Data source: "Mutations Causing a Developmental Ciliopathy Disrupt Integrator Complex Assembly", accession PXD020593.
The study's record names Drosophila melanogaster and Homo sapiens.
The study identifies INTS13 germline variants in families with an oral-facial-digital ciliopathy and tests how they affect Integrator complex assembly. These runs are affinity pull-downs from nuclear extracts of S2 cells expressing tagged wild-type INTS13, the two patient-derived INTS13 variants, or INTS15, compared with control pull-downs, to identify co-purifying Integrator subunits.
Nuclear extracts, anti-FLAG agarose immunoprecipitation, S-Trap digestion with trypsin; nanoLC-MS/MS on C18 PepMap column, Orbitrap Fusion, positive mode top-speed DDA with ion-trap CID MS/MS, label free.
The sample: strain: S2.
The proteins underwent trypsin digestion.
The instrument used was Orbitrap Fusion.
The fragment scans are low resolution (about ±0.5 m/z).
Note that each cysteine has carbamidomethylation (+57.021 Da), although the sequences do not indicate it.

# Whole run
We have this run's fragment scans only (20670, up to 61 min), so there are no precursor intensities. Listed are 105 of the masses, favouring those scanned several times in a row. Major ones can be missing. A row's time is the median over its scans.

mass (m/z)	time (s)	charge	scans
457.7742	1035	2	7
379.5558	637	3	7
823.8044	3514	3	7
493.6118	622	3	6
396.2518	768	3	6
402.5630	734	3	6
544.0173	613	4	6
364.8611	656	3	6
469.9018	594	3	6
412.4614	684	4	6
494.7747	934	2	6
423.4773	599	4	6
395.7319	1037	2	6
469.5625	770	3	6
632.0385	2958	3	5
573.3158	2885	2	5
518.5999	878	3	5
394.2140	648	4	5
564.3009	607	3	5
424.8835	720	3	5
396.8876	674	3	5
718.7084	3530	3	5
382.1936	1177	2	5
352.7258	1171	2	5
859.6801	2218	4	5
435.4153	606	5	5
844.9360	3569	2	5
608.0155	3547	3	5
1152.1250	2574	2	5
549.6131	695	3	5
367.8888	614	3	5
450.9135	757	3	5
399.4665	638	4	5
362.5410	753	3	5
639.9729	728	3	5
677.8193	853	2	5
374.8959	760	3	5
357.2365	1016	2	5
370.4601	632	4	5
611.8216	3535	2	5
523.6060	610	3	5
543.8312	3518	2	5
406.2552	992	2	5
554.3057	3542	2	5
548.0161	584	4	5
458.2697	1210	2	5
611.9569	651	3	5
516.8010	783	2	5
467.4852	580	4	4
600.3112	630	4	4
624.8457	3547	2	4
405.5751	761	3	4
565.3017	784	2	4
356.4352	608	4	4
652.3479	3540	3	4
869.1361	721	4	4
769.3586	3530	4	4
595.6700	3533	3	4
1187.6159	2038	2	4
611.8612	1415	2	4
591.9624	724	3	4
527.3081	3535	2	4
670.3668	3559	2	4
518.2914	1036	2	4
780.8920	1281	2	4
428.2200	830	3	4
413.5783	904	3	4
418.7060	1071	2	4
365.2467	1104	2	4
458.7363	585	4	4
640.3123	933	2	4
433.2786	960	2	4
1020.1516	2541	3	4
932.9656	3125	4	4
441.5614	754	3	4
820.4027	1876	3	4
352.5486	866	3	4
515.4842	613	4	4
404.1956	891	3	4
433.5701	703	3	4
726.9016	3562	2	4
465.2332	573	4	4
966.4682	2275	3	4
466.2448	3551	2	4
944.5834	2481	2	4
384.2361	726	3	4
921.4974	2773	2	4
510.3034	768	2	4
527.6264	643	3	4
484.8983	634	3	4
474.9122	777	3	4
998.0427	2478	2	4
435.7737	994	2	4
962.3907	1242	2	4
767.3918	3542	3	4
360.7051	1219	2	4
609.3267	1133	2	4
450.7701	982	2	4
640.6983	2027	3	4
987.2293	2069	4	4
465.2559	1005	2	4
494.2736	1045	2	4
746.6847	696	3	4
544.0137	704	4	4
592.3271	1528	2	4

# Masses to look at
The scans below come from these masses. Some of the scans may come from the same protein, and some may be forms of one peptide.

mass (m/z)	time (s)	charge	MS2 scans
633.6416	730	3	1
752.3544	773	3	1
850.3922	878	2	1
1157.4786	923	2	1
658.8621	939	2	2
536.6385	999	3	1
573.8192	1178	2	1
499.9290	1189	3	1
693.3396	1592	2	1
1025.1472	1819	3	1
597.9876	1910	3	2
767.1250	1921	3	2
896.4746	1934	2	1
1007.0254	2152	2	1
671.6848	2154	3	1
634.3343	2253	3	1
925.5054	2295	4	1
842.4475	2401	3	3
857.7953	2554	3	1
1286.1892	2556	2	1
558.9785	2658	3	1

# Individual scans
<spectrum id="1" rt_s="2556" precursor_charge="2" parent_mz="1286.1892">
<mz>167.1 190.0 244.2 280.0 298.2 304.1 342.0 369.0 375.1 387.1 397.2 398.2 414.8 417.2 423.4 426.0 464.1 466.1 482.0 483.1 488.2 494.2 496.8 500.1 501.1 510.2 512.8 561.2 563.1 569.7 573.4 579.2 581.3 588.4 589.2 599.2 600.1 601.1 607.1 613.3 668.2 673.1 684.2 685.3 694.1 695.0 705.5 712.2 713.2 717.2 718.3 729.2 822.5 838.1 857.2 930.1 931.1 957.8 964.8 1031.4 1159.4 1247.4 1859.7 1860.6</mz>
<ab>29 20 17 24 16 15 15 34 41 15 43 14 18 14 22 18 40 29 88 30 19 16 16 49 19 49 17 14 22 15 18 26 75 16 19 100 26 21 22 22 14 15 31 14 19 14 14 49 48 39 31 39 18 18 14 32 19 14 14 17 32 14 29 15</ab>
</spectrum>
Rank 1: DSPSLVLPIVYDIQTNVTQLAER
Confidence: almost certain, 99%
Protein: Mediator of RNA polymerase II transcription subunit 14 (MED14, Q9W0P8)
Annotation: y2 = 304.1, b4-H2O = 369.0, y3 = 375.1, b4 = 387.1, b5-H2O = 482.0, b5-H2O M+1 = 483.1, y4 = 488.2, b5 = 500.1, b5 M+1 = 501.1, b6-H2O = 581.3, b6 = 599.2, b6 M+1 = 600.1, a7 = 684.2, b7-H2O or y12^2 = 694.1, b7 = 712.2, y6 = 717.2, y8 or y16^2 = 930.1, y9 = 1031.4, y10 = 1159.4, y16 = 1859.7, y16 M+1 = 1860.6

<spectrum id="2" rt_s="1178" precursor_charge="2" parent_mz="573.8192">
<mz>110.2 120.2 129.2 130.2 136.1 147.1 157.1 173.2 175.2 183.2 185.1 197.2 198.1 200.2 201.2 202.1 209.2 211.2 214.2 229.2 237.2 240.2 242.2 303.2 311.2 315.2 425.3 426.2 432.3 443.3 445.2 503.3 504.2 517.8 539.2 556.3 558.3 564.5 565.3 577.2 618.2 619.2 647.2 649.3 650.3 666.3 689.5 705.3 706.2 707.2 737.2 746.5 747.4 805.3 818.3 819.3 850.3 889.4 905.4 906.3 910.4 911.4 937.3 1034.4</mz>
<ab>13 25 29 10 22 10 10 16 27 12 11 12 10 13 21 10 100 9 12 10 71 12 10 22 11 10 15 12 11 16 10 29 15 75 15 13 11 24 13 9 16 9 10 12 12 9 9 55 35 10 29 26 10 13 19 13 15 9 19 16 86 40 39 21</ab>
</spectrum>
Rank 1: HVPYGLSFVK
Confidence: highly likely, 90%
Protein: DNA repair protein XRCC1 (XRCC1, Q9UB07)
Annotation: immonium F = 120.2, immonium Y = 136.1, y1 = 147.1, a2 = 209.2, y2-NH3 = 229.2, b2 = 237.2, b6-H2O = 649.3, y8 = 910.4, y8 M+1 = 911.4

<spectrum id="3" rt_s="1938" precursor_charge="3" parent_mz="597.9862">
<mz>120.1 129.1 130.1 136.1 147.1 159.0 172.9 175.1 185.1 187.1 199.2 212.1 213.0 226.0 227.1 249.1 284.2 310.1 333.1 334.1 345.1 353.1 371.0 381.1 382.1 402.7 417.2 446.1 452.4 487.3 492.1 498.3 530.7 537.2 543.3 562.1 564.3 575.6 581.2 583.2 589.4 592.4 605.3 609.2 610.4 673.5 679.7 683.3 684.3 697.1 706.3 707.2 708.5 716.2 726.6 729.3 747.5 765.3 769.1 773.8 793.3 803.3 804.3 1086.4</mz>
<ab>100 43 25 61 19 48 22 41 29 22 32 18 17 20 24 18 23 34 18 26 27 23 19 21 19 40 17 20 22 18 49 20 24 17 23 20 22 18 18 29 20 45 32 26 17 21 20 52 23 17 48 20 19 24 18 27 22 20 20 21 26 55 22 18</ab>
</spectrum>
Rank 1: FQGLYPPDAPTLGFIR
Confidence: almost certain, 99%
Protein: DNA repair protein complementing XP-C cells homolog (Xpc, Q24595)
Annotation: immonium F = 120.1, immonium Y = 136.1, y1 = 175.1, b3 = 333.1, y3-H2O = 417.2, b4 = 446.1, y4 = 492.1, y11^2 = 592.4, y5 = 605.3, b5 = 609.2, y6 = 706.3, y6 M+1 = 707.2, b7 or y7 = 803.3, b10 = 1086.4

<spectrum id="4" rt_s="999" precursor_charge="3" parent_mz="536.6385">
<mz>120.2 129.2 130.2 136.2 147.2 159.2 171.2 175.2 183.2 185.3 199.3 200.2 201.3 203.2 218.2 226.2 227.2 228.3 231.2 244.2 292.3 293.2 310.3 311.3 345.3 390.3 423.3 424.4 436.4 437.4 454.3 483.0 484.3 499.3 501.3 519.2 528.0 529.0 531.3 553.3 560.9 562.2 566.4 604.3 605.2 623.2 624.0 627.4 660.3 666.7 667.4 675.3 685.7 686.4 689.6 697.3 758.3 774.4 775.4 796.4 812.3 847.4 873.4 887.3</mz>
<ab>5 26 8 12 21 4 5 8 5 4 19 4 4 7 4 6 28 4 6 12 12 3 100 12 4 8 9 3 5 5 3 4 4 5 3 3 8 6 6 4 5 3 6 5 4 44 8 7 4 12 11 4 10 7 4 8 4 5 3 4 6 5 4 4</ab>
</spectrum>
Rank 1: TEEKPQVVGSPVIPK
Confidence: almost certain, 98%
Protein: DNA repair protein complementing XP-C cells homolog (Xpc, Q24595)
Annotation: y1-H2O = 129.2, y1 = 147.2, a2 = 203.2, y2-H2O = 226.2, y2-NH3 = 227.2, b2 = 231.2, y2 = 244.2, y11^2 = 560.9, y13^2 = 689.6, y7 = 697.3

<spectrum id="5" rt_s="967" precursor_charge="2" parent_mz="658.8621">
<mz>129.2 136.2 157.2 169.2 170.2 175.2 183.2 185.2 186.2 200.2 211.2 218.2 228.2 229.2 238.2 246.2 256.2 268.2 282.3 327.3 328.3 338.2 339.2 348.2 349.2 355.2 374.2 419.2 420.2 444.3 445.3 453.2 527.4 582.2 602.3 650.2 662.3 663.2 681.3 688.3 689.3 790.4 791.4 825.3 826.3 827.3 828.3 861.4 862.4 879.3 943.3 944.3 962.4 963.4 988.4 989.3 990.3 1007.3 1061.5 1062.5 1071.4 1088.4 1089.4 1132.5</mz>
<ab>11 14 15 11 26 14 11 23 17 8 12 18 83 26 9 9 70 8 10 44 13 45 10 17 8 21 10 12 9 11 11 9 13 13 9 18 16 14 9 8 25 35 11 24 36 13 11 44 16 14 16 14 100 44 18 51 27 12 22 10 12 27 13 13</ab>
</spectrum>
Rank 1: SPAISATSTAAAIR
Confidence: almost certain, 99%
Protein: DNA repair protein XRCC1 (XRCC1, Q9UB07)
Annotation: y1-H2O or a2 = 157.2, y1 = 175.2, b2 = 185.2, a3 = 228.2, b3 = 256.2, y6 = 602.3, y7 = 689.3, y8 = 790.4, y8 M+1 = 791.4, y9 = 861.4, y9 M+1 = 862.4, y11 = 1061.5, y11 M+1 = 1062.5, y12 = 1132.5

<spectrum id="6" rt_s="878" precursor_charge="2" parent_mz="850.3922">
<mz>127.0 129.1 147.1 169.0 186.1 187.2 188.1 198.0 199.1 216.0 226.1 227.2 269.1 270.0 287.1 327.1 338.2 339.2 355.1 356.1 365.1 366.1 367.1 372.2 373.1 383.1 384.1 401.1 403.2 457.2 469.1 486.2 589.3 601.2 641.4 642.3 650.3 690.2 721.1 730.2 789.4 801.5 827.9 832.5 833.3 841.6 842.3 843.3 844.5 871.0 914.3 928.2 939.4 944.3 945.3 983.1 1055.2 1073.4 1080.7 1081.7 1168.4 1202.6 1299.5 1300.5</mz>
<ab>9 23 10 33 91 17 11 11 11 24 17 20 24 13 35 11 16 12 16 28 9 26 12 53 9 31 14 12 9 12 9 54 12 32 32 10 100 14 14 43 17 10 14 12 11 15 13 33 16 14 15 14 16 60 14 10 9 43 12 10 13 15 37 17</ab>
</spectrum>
Rank 1: GQTNPEETLEDNPQK
Confidence: almost certain, 99%
Protein: Negative elongation factor D (TH1, Q24134)
Annotation: y1-H2O = 129.1, y1 = 147.1, b2-NH3 = 169.0, b2 = 186.1, b3-H2O = 269.1, b3 = 287.1, y3-NH3 = 355.1, y3 = 372.2, b4-H2O = 383.1, b4 = 401.1, y4 = 486.2, y5 = 601.2, y11-H2O^2 = 641.4, y11^2 = 650.3, y6 = 730.2, parent-H2O^2 = 841.6, y7 = 843.3, y7 M+1 = 844.5, y8 = 944.3, y8 M+1 = 945.3, y9 = 1073.4, y10 = 1202.6, y11 = 1299.5, y11 M+1 = 1300.5

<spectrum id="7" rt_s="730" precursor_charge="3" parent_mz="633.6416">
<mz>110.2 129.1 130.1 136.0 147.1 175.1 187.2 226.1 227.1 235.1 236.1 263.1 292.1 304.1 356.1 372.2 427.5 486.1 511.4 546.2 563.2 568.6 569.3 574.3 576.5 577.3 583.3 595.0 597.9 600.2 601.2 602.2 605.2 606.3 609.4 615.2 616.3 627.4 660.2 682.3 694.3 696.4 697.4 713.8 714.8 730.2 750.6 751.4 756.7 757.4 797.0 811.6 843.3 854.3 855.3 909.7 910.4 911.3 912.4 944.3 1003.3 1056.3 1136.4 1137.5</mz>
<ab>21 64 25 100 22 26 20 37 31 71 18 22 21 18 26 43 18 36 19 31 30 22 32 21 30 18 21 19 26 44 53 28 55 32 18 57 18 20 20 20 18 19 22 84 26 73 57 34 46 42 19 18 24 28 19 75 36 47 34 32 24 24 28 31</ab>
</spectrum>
Against scan 6, this peptide measures about 199.13 Da heavier. The peaks in common include that scan's y1, y3, y5, y6, y7 and y8. Moved by the same mass: scan 6's b4 to 600.2 (b6 here).
Rank 1: AKGQTNPEETLEDNPQK
Confidence: almost certain, 99%
Protein: Negative elongation factor D (TH1, Q24134)
Annotation: b3^2 or y1-H2O = 129.1, y1 = 147.1, y3 = 372.2, y4 or b5 = 486.1, b6 = 600.2, y5 = 601.2, y5 M+1 = 602.2, y6 = 730.2, y7 = 843.3, y8 = 944.3, b10 = 1056.3

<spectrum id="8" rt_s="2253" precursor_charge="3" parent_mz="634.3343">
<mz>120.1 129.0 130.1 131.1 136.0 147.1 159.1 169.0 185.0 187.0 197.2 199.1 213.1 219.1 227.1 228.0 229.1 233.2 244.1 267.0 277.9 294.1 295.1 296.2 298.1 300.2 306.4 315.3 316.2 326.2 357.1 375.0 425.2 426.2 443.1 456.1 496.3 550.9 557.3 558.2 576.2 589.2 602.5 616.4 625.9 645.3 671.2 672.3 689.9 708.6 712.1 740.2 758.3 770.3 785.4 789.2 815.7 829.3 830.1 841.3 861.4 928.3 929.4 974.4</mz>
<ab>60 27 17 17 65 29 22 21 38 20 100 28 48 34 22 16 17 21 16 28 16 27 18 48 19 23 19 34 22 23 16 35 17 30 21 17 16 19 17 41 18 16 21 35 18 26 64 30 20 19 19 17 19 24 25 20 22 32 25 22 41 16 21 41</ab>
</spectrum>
Rank 1: YMFLLAYASAVIDQPAK
Confidence: almost certain, 99%
Protein: Negative elongation factor D (TH1, Q24134)
Annotation: immonium F = 120.1, y1-H2O = 129.0, immonium Y = 136.0, y1 = 147.1, a2 = 267.0, y3 = 315.3, y4 = 443.1, b10-H2O^2 = 557.3, y5 = 558.2, y6 = 671.2, y6 M+1 = 672.3, y7 = 770.3, y8 = 841.3, y9 = 928.3

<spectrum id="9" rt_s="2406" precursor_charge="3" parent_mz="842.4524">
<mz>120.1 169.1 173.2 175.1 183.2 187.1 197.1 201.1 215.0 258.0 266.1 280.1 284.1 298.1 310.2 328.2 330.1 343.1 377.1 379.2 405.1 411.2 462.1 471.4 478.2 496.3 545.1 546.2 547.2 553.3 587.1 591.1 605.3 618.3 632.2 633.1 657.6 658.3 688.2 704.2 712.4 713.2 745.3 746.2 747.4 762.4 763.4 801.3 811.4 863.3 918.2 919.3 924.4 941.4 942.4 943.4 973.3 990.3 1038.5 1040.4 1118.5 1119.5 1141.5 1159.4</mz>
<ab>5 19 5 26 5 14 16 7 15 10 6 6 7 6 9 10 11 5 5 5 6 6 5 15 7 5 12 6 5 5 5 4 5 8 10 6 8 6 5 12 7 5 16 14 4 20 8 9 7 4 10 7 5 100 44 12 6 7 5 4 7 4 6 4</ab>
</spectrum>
Rank 1: DVDFNLQGTPAILTVPVLSPCLR
Confidence: almost certain, 99%
Protein: Mediator of RNA polymerase II transcription subunit 14 (MED14, Q9W0P8)
Annotation: immonium F = 120.1, y1 = 175.1, a2 = 187.1, b2-H2O = 197.1, b2 = 215.0, b3 = 330.1, y8^2 = 471.4, y4 = 545.1, b5 = 591.1, y5 = 632.2, b6 = 704.2, y6 = 745.3, y8-NH3 = 924.4, y8 = 941.4, y8 M+1 = 942.4, b9-NH3 = 973.3, b9 = 990.3, y9 = 1040.4, y10 = 1141.5

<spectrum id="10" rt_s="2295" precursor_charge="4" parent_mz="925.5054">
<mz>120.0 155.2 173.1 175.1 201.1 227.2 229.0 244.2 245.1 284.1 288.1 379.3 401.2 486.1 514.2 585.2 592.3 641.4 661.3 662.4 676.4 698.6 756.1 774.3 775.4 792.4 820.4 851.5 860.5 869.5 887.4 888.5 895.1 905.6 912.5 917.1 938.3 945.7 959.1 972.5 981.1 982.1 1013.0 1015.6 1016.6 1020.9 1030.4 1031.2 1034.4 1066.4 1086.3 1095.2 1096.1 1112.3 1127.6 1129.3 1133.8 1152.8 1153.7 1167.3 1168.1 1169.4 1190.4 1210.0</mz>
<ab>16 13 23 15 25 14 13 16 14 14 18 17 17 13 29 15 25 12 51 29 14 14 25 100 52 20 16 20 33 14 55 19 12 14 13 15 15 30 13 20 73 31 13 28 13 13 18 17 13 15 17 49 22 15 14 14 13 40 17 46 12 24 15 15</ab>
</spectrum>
Rank 1: LSTDSCPTHLAVLDEVAAVHPTLQQQILFLLIR
Confidence: almost certain, 99%
Protein: Negative elongation factor D (TH1, Q24134)
Annotation: immonium F = 120.0, a2 = 173.1, y1 = 175.1, b2 or y3^2 = 201.1, b3-H2O = 284.1, y2 = 288.1, y3 = 401.2, b5-H2O = 486.1, y4 = 514.2, b11^2 = 592.3, y5 = 661.3, y6 = 774.3, y6 M+1 = 775.4, b15^2 = 820.4, y14^2 = 860.5, y7-H2O = 869.5, y7 = 887.4, y7 M+1 = 888.5, b17^2 = 905.6, y16^2 = 945.7, y17^2 = 981.1, y8 = 1015.6, y8 M+1 = 1016.6, y18^2 = 1030.4, y19^2 = 1095.2, b10 = 1112.3, y20^2 = 1152.8, y31^3 = 1167.3

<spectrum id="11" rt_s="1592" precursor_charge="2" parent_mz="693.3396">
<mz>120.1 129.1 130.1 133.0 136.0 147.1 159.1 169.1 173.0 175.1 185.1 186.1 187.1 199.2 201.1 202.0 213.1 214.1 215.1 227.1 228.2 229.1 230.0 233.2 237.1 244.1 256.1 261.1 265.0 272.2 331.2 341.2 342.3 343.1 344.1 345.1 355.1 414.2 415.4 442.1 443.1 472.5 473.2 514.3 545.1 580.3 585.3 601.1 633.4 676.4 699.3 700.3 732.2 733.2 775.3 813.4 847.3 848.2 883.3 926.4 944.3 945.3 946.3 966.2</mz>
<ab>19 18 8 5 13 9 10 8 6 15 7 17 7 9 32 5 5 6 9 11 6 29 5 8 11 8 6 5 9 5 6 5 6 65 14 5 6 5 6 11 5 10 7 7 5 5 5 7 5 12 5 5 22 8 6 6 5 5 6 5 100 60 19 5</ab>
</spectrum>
Rank 1: DINVPDMSPLER
Confidence: almost certain, 99%
Protein: Mediator of RNA polymerase II transcription subunit 14 (MED14, Q9W0P8)
Annotation: y1 = 175.1, a2 = 201.1, b2 = 229.1, b3 = 343.1, a4 = 414.2, b4 = 442.1, y4 = 514.3, y5 = 601.1, y6 = 732.2, y6 M+1 = 733.2, y7 = 847.3, y8-H2O = 926.4, y8 = 944.3, y8 M+1 = 945.3

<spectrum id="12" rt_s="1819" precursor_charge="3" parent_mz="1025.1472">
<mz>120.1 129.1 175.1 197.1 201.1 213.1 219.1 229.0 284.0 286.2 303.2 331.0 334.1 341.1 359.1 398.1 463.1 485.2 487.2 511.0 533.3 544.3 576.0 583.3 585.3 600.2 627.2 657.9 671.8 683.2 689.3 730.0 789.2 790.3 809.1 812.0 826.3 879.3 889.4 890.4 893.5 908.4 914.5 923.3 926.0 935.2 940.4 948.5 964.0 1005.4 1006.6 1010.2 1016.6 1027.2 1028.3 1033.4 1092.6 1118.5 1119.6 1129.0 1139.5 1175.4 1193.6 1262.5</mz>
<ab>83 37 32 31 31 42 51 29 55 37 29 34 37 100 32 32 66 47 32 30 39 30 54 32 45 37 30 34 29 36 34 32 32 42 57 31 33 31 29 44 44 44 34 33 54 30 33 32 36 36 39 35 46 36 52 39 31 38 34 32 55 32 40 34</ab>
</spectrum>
Rank 1: LTALADQNDVEMNPDALSGIDTEDELQR
Confidence: highly likely, 90%
Protein: DNA repair protein XRCC1 (XRCC1, Q9UB07)
Annotation: y1 = 175.1, b3 = 286.2, y2 = 303.2, b6 = 585.3, y6 = 789.2, y7 = 890.4, y8 = 1005.4, b21^2 = 1092.6, y9 = 1118.5, y10 = 1175.4, y11 = 1262.5

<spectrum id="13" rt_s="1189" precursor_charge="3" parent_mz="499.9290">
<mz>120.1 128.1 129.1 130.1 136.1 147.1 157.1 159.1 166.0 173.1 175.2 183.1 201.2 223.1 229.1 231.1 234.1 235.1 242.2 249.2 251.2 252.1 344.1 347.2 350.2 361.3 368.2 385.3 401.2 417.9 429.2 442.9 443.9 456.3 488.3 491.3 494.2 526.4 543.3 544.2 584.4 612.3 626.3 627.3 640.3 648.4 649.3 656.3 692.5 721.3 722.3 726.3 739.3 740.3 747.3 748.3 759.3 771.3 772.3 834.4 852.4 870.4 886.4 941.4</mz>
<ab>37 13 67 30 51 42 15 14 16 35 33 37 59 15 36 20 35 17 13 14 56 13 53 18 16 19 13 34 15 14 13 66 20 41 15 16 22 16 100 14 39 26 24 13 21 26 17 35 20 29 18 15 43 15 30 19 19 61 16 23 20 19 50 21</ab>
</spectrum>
Rank 1: VTEVQAMVENHLK
Confidence: almost certain, 99%
Protein: Negative elongation factor D (TH1, Q24134)
Annotation: y1-H2O = 129.1, y1 = 147.1, a2 = 173.1, b2-H2O = 183.1, b2 = 201.2, y2-H2O = 242.2, a4 = 401.2, b4 = 429.2, y5 = 640.3, y6 = 739.3, y6 M+1 = 740.3, b7 = 759.3, y7 = 870.4, y8 = 941.4

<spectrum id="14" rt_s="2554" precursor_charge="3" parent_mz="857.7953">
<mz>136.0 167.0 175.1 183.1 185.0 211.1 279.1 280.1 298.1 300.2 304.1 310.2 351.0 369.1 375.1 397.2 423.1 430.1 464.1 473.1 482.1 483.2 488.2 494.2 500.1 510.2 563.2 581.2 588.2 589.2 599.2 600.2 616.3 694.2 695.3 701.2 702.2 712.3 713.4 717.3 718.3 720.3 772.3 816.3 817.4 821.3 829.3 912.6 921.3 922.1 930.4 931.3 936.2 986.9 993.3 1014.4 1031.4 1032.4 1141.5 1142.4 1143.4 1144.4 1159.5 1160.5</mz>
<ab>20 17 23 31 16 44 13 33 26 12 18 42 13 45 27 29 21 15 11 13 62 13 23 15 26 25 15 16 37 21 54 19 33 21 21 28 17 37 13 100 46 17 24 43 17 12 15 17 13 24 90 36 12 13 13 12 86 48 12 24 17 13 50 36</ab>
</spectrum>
Same neutral mass as scan 1, in a different charge state and at about the same time. Recurring here: scan 1's b6, b7, y2, y3, y4, y6, y9 and y10.
Rank 1: DSPSLVLPIVYDIQTNVTQLAER
Confidence: almost certain, 99%
Protein: Mediator of RNA polymerase II transcription subunit 14 (MED14, Q9W0P8)
Annotation: immonium Y = 136.0, y1 = 175.1, b3 or b6^2 = 300.2, y2 = 304.1, y3 = 375.1, b5-H2O = 482.1, b5-H2O M+1 = 483.2, y4 = 488.2, b5 = 500.1, b6-H2O = 581.2, b6 = 599.2, b6 M+1 = 600.2, y5 = 616.3, y12^2 or b7-H2O = 694.2, b7 = 712.3, b7 M+1 = 713.4, y6 = 717.3, y6 M+1 = 718.3, y7 = 816.3, y7 M+1 = 817.4, b15^2 = 821.3, y8 = 930.4, y8 M+1 = 931.3, y17^2 = 986.9, y9-NH3 = 1014.4, y9 = 1031.4, y9 M+1 = 1032.4, y10-H2O = 1141.5, y10-NH3 = 1142.4, y10-NH3 M+1 = 1143.4, y10 = 1159.5, y10 M+1 = 1160.5

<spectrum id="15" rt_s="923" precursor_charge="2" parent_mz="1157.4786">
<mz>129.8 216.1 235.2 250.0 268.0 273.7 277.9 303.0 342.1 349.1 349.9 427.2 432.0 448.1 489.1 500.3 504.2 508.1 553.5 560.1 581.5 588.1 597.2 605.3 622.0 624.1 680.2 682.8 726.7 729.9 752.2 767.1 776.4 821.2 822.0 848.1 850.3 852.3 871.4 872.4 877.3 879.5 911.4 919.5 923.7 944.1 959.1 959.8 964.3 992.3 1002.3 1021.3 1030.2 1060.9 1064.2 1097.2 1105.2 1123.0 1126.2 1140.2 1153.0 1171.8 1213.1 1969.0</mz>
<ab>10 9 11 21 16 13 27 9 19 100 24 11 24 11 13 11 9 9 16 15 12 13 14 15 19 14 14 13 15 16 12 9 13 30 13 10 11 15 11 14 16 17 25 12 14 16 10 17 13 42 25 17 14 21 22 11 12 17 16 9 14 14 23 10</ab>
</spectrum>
Rank 1: NYAADSPTSQEEAECSAAGAER
Confidence: highly likely, 90%
Protein: FERM, ARHGEF and pleckstrin domain-containing protein 1 (Cdep, Q2M1E6)
Annotation: a2 = 250.0, b2 = 277.9, b3 = 349.1, y4 = 432.0, b6-NH3 = 605.3, b6 = 622.0, y8 = 821.2, y10 = 1021.3

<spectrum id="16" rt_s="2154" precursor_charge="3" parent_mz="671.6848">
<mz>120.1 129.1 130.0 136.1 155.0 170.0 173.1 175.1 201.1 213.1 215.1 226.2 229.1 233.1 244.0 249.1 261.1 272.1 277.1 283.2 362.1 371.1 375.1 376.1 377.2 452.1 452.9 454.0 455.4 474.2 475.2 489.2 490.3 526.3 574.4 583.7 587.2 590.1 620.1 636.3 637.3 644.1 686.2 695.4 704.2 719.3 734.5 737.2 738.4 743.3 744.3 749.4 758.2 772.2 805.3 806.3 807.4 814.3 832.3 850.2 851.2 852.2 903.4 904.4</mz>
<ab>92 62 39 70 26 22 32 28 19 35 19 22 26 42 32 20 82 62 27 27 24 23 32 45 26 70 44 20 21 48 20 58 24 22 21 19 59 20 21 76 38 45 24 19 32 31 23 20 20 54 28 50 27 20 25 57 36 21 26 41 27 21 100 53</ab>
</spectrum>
Rank 1: FLTPDYIMEPGIFTQLK
Confidence: almost certain, 99%
Protein: Negative elongation factor D (TH1, Q24134)
Annotation: immonium F = 120.1, y1-H2O = 129.1, immonium Y = 136.1, a2 = 233.1, b2 = 261.1, b3 = 362.1, y3-NH3 = 371.1, y6^2 = 375.1, y8^2 = 452.1, y4 = 489.2, y4 M+1 = 490.3, y5 = 636.3, y5 M+1 = 637.3, b6-H2O = 719.3, b6 = 737.2, y6 = 749.4, y7 = 806.3, y7 M+1 = 807.4, b7-H2O = 832.3, y8 = 903.4, y8 M+1 = 904.4

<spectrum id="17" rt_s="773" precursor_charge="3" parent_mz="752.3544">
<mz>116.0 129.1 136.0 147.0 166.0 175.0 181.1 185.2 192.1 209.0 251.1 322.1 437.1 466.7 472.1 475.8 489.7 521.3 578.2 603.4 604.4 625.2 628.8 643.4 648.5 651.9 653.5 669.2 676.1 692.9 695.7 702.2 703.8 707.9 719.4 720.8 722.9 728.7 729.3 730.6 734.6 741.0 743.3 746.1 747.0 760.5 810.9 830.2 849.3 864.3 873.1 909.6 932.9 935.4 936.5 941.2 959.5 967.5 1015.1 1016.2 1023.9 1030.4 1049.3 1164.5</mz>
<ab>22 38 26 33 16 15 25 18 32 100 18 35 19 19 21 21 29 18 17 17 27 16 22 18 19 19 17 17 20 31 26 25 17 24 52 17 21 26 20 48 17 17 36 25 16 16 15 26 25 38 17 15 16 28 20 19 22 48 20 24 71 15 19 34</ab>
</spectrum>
Rank 1: AHLDESSTHLDNAGNTSGSTIK
Confidence: almost certain, 99%
Protein: LD43150p (Dmel\CG15439, Q9VQZ8)
Annotation: y1-H2O = 129.1, y1 = 147.0, y3^2 or a2 = 181.1, b2 = 209.0, b3 = 322.1, b4 = 437.1, b9^2 = 489.7, a6 = 625.2, b12-H2O^2 = 651.9, y14^2 = 707.9, y9 = 864.3, y10 = 935.4, y10 M+1 = 936.5, y19^2 = 967.5, y20-H2O^2 = 1015.1, y20^2 = 1023.9, y11 = 1049.3, y12 = 1164.5

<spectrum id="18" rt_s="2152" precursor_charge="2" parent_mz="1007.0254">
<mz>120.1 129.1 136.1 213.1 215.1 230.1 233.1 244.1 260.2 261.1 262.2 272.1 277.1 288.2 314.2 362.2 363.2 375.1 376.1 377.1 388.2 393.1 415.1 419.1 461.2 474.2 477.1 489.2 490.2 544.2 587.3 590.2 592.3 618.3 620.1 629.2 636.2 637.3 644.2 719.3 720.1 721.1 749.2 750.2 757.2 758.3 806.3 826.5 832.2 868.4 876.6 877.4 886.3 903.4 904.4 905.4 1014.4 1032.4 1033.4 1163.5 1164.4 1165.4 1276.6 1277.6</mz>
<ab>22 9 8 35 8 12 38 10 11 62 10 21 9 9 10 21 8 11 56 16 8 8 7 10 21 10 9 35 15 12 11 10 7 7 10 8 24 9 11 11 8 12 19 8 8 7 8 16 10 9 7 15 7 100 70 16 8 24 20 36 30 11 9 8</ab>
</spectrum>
The same neutral mass as scan 16, at another charge and at about the same time. The peaks in common include scan 16's b2, b3, y4, y5, y6, y7 and y8.
Rank 1: FLTPDYIMEPGIFTQLK
Confidence: almost certain, 99%
Protein: Negative elongation factor D (TH1, Q24134)
Annotation: y1-H2O = 129.1, immonium Y = 136.1, a2 = 233.1, b2 = 261.1, b3 = 362.2, y3 = 388.2, y4 = 489.2, y4 M+1 = 490.2, y5-H2O = 618.3, y5 = 636.2, y5 M+1 = 637.3, b6-H2O = 719.3, y6 = 749.2, y6 M+1 = 750.2, y7 = 806.3, y14^2 = 826.5, b7-H2O = 832.2, y8-NH3 = 886.3, y8 = 903.4, y8 M+1 = 904.4, y9-H2O = 1014.4, y9 = 1032.4, y9 M+1 = 1033.4, y10 = 1163.5, y10 M+1 = 1164.4, y11 = 1276.6, y11 M+1 = 1277.6

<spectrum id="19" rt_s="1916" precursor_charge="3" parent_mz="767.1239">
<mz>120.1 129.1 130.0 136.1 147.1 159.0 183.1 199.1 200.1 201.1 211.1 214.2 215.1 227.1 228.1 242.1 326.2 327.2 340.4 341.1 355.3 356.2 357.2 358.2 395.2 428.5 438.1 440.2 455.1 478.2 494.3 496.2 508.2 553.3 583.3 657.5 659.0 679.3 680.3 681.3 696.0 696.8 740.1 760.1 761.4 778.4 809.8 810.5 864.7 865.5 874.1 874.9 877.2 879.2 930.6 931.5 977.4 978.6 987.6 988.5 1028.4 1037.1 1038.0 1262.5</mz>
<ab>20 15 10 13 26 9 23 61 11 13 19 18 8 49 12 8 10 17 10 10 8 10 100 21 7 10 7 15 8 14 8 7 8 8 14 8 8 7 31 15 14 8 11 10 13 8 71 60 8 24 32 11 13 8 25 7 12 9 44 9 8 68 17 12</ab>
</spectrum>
Rank 1: LIVNLQPMPLRPAASDLIPIK
Confidence: almost certain, 99%
Protein: DNA repair protein complementing XP-C cells homolog (Xpc, Q24595)
Annotation: y1-H2O = 129.1, y1 = 147.1, a2 = 199.1, b2 = 227.1, y2-H2O = 242.1, b3 = 326.2, y3 = 357.2, y3 M+1 = 358.2, b4 = 440.2, y14^3 = 508.2, b5 = 553.3, y5 or y16^3 = 583.3, y18^3 = 659.0, y13^2 = 696.0, b7 = 778.4, y15^2 = 809.8, y16^2 = 874.1, y17^2 = 930.6, y18^2 = 987.6, y19^2 = 1037.1

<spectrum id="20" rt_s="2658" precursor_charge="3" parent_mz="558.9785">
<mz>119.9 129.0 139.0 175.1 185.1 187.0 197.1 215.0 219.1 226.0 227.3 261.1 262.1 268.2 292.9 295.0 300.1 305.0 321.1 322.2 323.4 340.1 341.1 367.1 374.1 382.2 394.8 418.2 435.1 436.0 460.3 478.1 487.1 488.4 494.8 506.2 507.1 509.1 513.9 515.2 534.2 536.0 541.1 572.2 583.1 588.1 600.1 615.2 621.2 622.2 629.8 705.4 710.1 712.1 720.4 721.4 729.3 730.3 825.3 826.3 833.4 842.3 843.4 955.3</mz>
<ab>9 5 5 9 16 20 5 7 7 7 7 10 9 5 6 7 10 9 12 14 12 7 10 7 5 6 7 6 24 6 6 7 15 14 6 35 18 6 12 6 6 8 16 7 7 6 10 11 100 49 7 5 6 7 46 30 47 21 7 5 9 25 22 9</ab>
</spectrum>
Rank 1: NPQFLELLVDALFR
Confidence: almost certain, 99%
Protein: Negative elongation factor D (TH1, Q24134)
Annotation: immonium F = 119.9, y1 = 175.1, y2-NH3 = 305.0, y2 = 322.2, b3 = 340.1, y3-NH3 = 418.2, y3 = 435.1, y3 M+1 = 436.0, b8^2 = 478.1, b4 = 487.1, y4 = 506.2, a5 = 572.2, b5 = 600.1, y5 = 621.2, y5 M+1 = 622.2, y6 = 720.4, b6 = 729.3, b6 M+1 = 730.3, b7-NH3 = 825.3, y7 = 833.4, b7 = 842.3, b8 = 955.3

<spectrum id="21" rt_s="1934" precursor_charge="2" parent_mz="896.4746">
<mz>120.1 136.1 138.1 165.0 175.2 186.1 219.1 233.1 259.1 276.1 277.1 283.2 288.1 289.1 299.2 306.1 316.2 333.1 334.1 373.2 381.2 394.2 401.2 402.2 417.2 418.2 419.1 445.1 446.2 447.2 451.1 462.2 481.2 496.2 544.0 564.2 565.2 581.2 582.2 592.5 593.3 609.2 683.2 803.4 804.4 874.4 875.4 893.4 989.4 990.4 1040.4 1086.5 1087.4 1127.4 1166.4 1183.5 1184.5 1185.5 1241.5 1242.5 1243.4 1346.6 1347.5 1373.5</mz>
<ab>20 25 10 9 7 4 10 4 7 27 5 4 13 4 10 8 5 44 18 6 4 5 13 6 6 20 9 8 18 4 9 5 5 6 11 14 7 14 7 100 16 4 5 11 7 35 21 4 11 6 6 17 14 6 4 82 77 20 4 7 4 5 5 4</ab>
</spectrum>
The same neutral mass as scan 3, in a different charge state and at about the same time. The peaks in common include that scan's b3, b4, b5, y1 and y11^2.
Rank 1: FQGLYPPDAPTLGFIR
Confidence: almost certain, 98%
Protein: DNA repair protein complementing XP-C cells homolog (Xpc, Q24595)
Annotation: immonium Y = 136.1, y1 = 175.2, b2-NH3 = 259.1, b2 = 276.1, y2 = 288.1, b3-NH3 = 316.2, b3 = 333.1, y3-H2O = 417.2, a4 or y3-NH3 = 418.2, b4 = 446.2, b4 M+1 = 447.2, y10^2 = 544.0, a5 = 581.2, y11^2 = 592.5, b5 = 609.2, b7 or y7 = 803.4, y8 = 874.4, y8 M+1 = 875.4, y9 or b9 = 989.4, y10 = 1086.5, y10 M+1 = 1087.4, y11 = 1183.5, y11 M+1 = 1184.5, y12 = 1346.6, y12 M+1 = 1347.5

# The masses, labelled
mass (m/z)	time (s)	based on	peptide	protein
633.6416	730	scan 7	AKGQTNPEETLEDNPQK	TH1
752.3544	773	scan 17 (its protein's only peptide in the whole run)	AHLDESSTHLDNAGNTSGSTIK	LD43150p (Q9VQZ8) (rests on one peptide)
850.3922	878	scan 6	GQTNPEETLEDNPQK	TH1
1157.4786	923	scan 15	NYAADSPTSQEEAECSAAGAER	Cdep
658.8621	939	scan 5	SPAISATSTAAAIR	XRCC1
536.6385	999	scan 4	TEEKPQVVGSPVIPK	Xpc
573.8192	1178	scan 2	HVPYGLSFVK	XRCC1
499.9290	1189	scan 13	VTEVQAMVENHLK	TH1
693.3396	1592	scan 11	DINVPDMSPLER	MED14
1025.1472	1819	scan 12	LTALADQNDVEMNPDALSGIDTEDELQR	XRCC1
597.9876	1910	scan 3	FQGLYPPDAPTLGFIR	Xpc
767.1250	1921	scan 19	LIVNLQPMPLRPAASDLIPIK	Xpc
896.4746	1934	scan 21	FQGLYPPDAPTLGFIR	Xpc
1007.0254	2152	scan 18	FLTPDYIMEPGIFTQLK	TH1
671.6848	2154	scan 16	FLTPDYIMEPGIFTQLK	TH1
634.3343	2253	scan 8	YMFLLAYASAVIDQPAK	TH1
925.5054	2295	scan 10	LSTDSCPTHLAVLDEVAAVHPTLQQQILFLLIR	TH1
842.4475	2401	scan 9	DVDFNLQGTPAILTVPVLSPCLR	MED14
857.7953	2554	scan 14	DSPSLVLPIVYDIQTNVTQLAER	MED14
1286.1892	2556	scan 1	DSPSLVLPIVYDIQTNVTQLAER	MED14
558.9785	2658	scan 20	NPQFLELLVDALFR	TH1

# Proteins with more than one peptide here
- Scans 1, 9, 11 and 14: 3 peptides of Mediator of RNA polymerase II transcription subunit 14 (MED14, Q9W0P8). These scans cover residues 408-430, 1226-1237 and 1425-1447 of its 1553 residues.
- Scans 2, 5 and 12: 3 peptides of DNA repair protein XRCC1 (XRCC1, Q9UB07). These scans cover residues 137-146, 200-213 and 545-572 of its 614 residues.
- Scans 3, 4, 19 and 21: 3 peptides of DNA repair protein complementing XP-C cells homolog (Xpc, Q24595). These scans cover residues 499-519, 767-781 and 1086-1101 of its 1293 residues.
- Scans 6, 7, 8, 10, 13, 16, 18 and 20: 7 peptides of Negative elongation factor D (TH1, Q24134). These scans cover residues 14-30, 39-55, 96-108, 317-330, 343-359 and 432-464 of its 578 residues.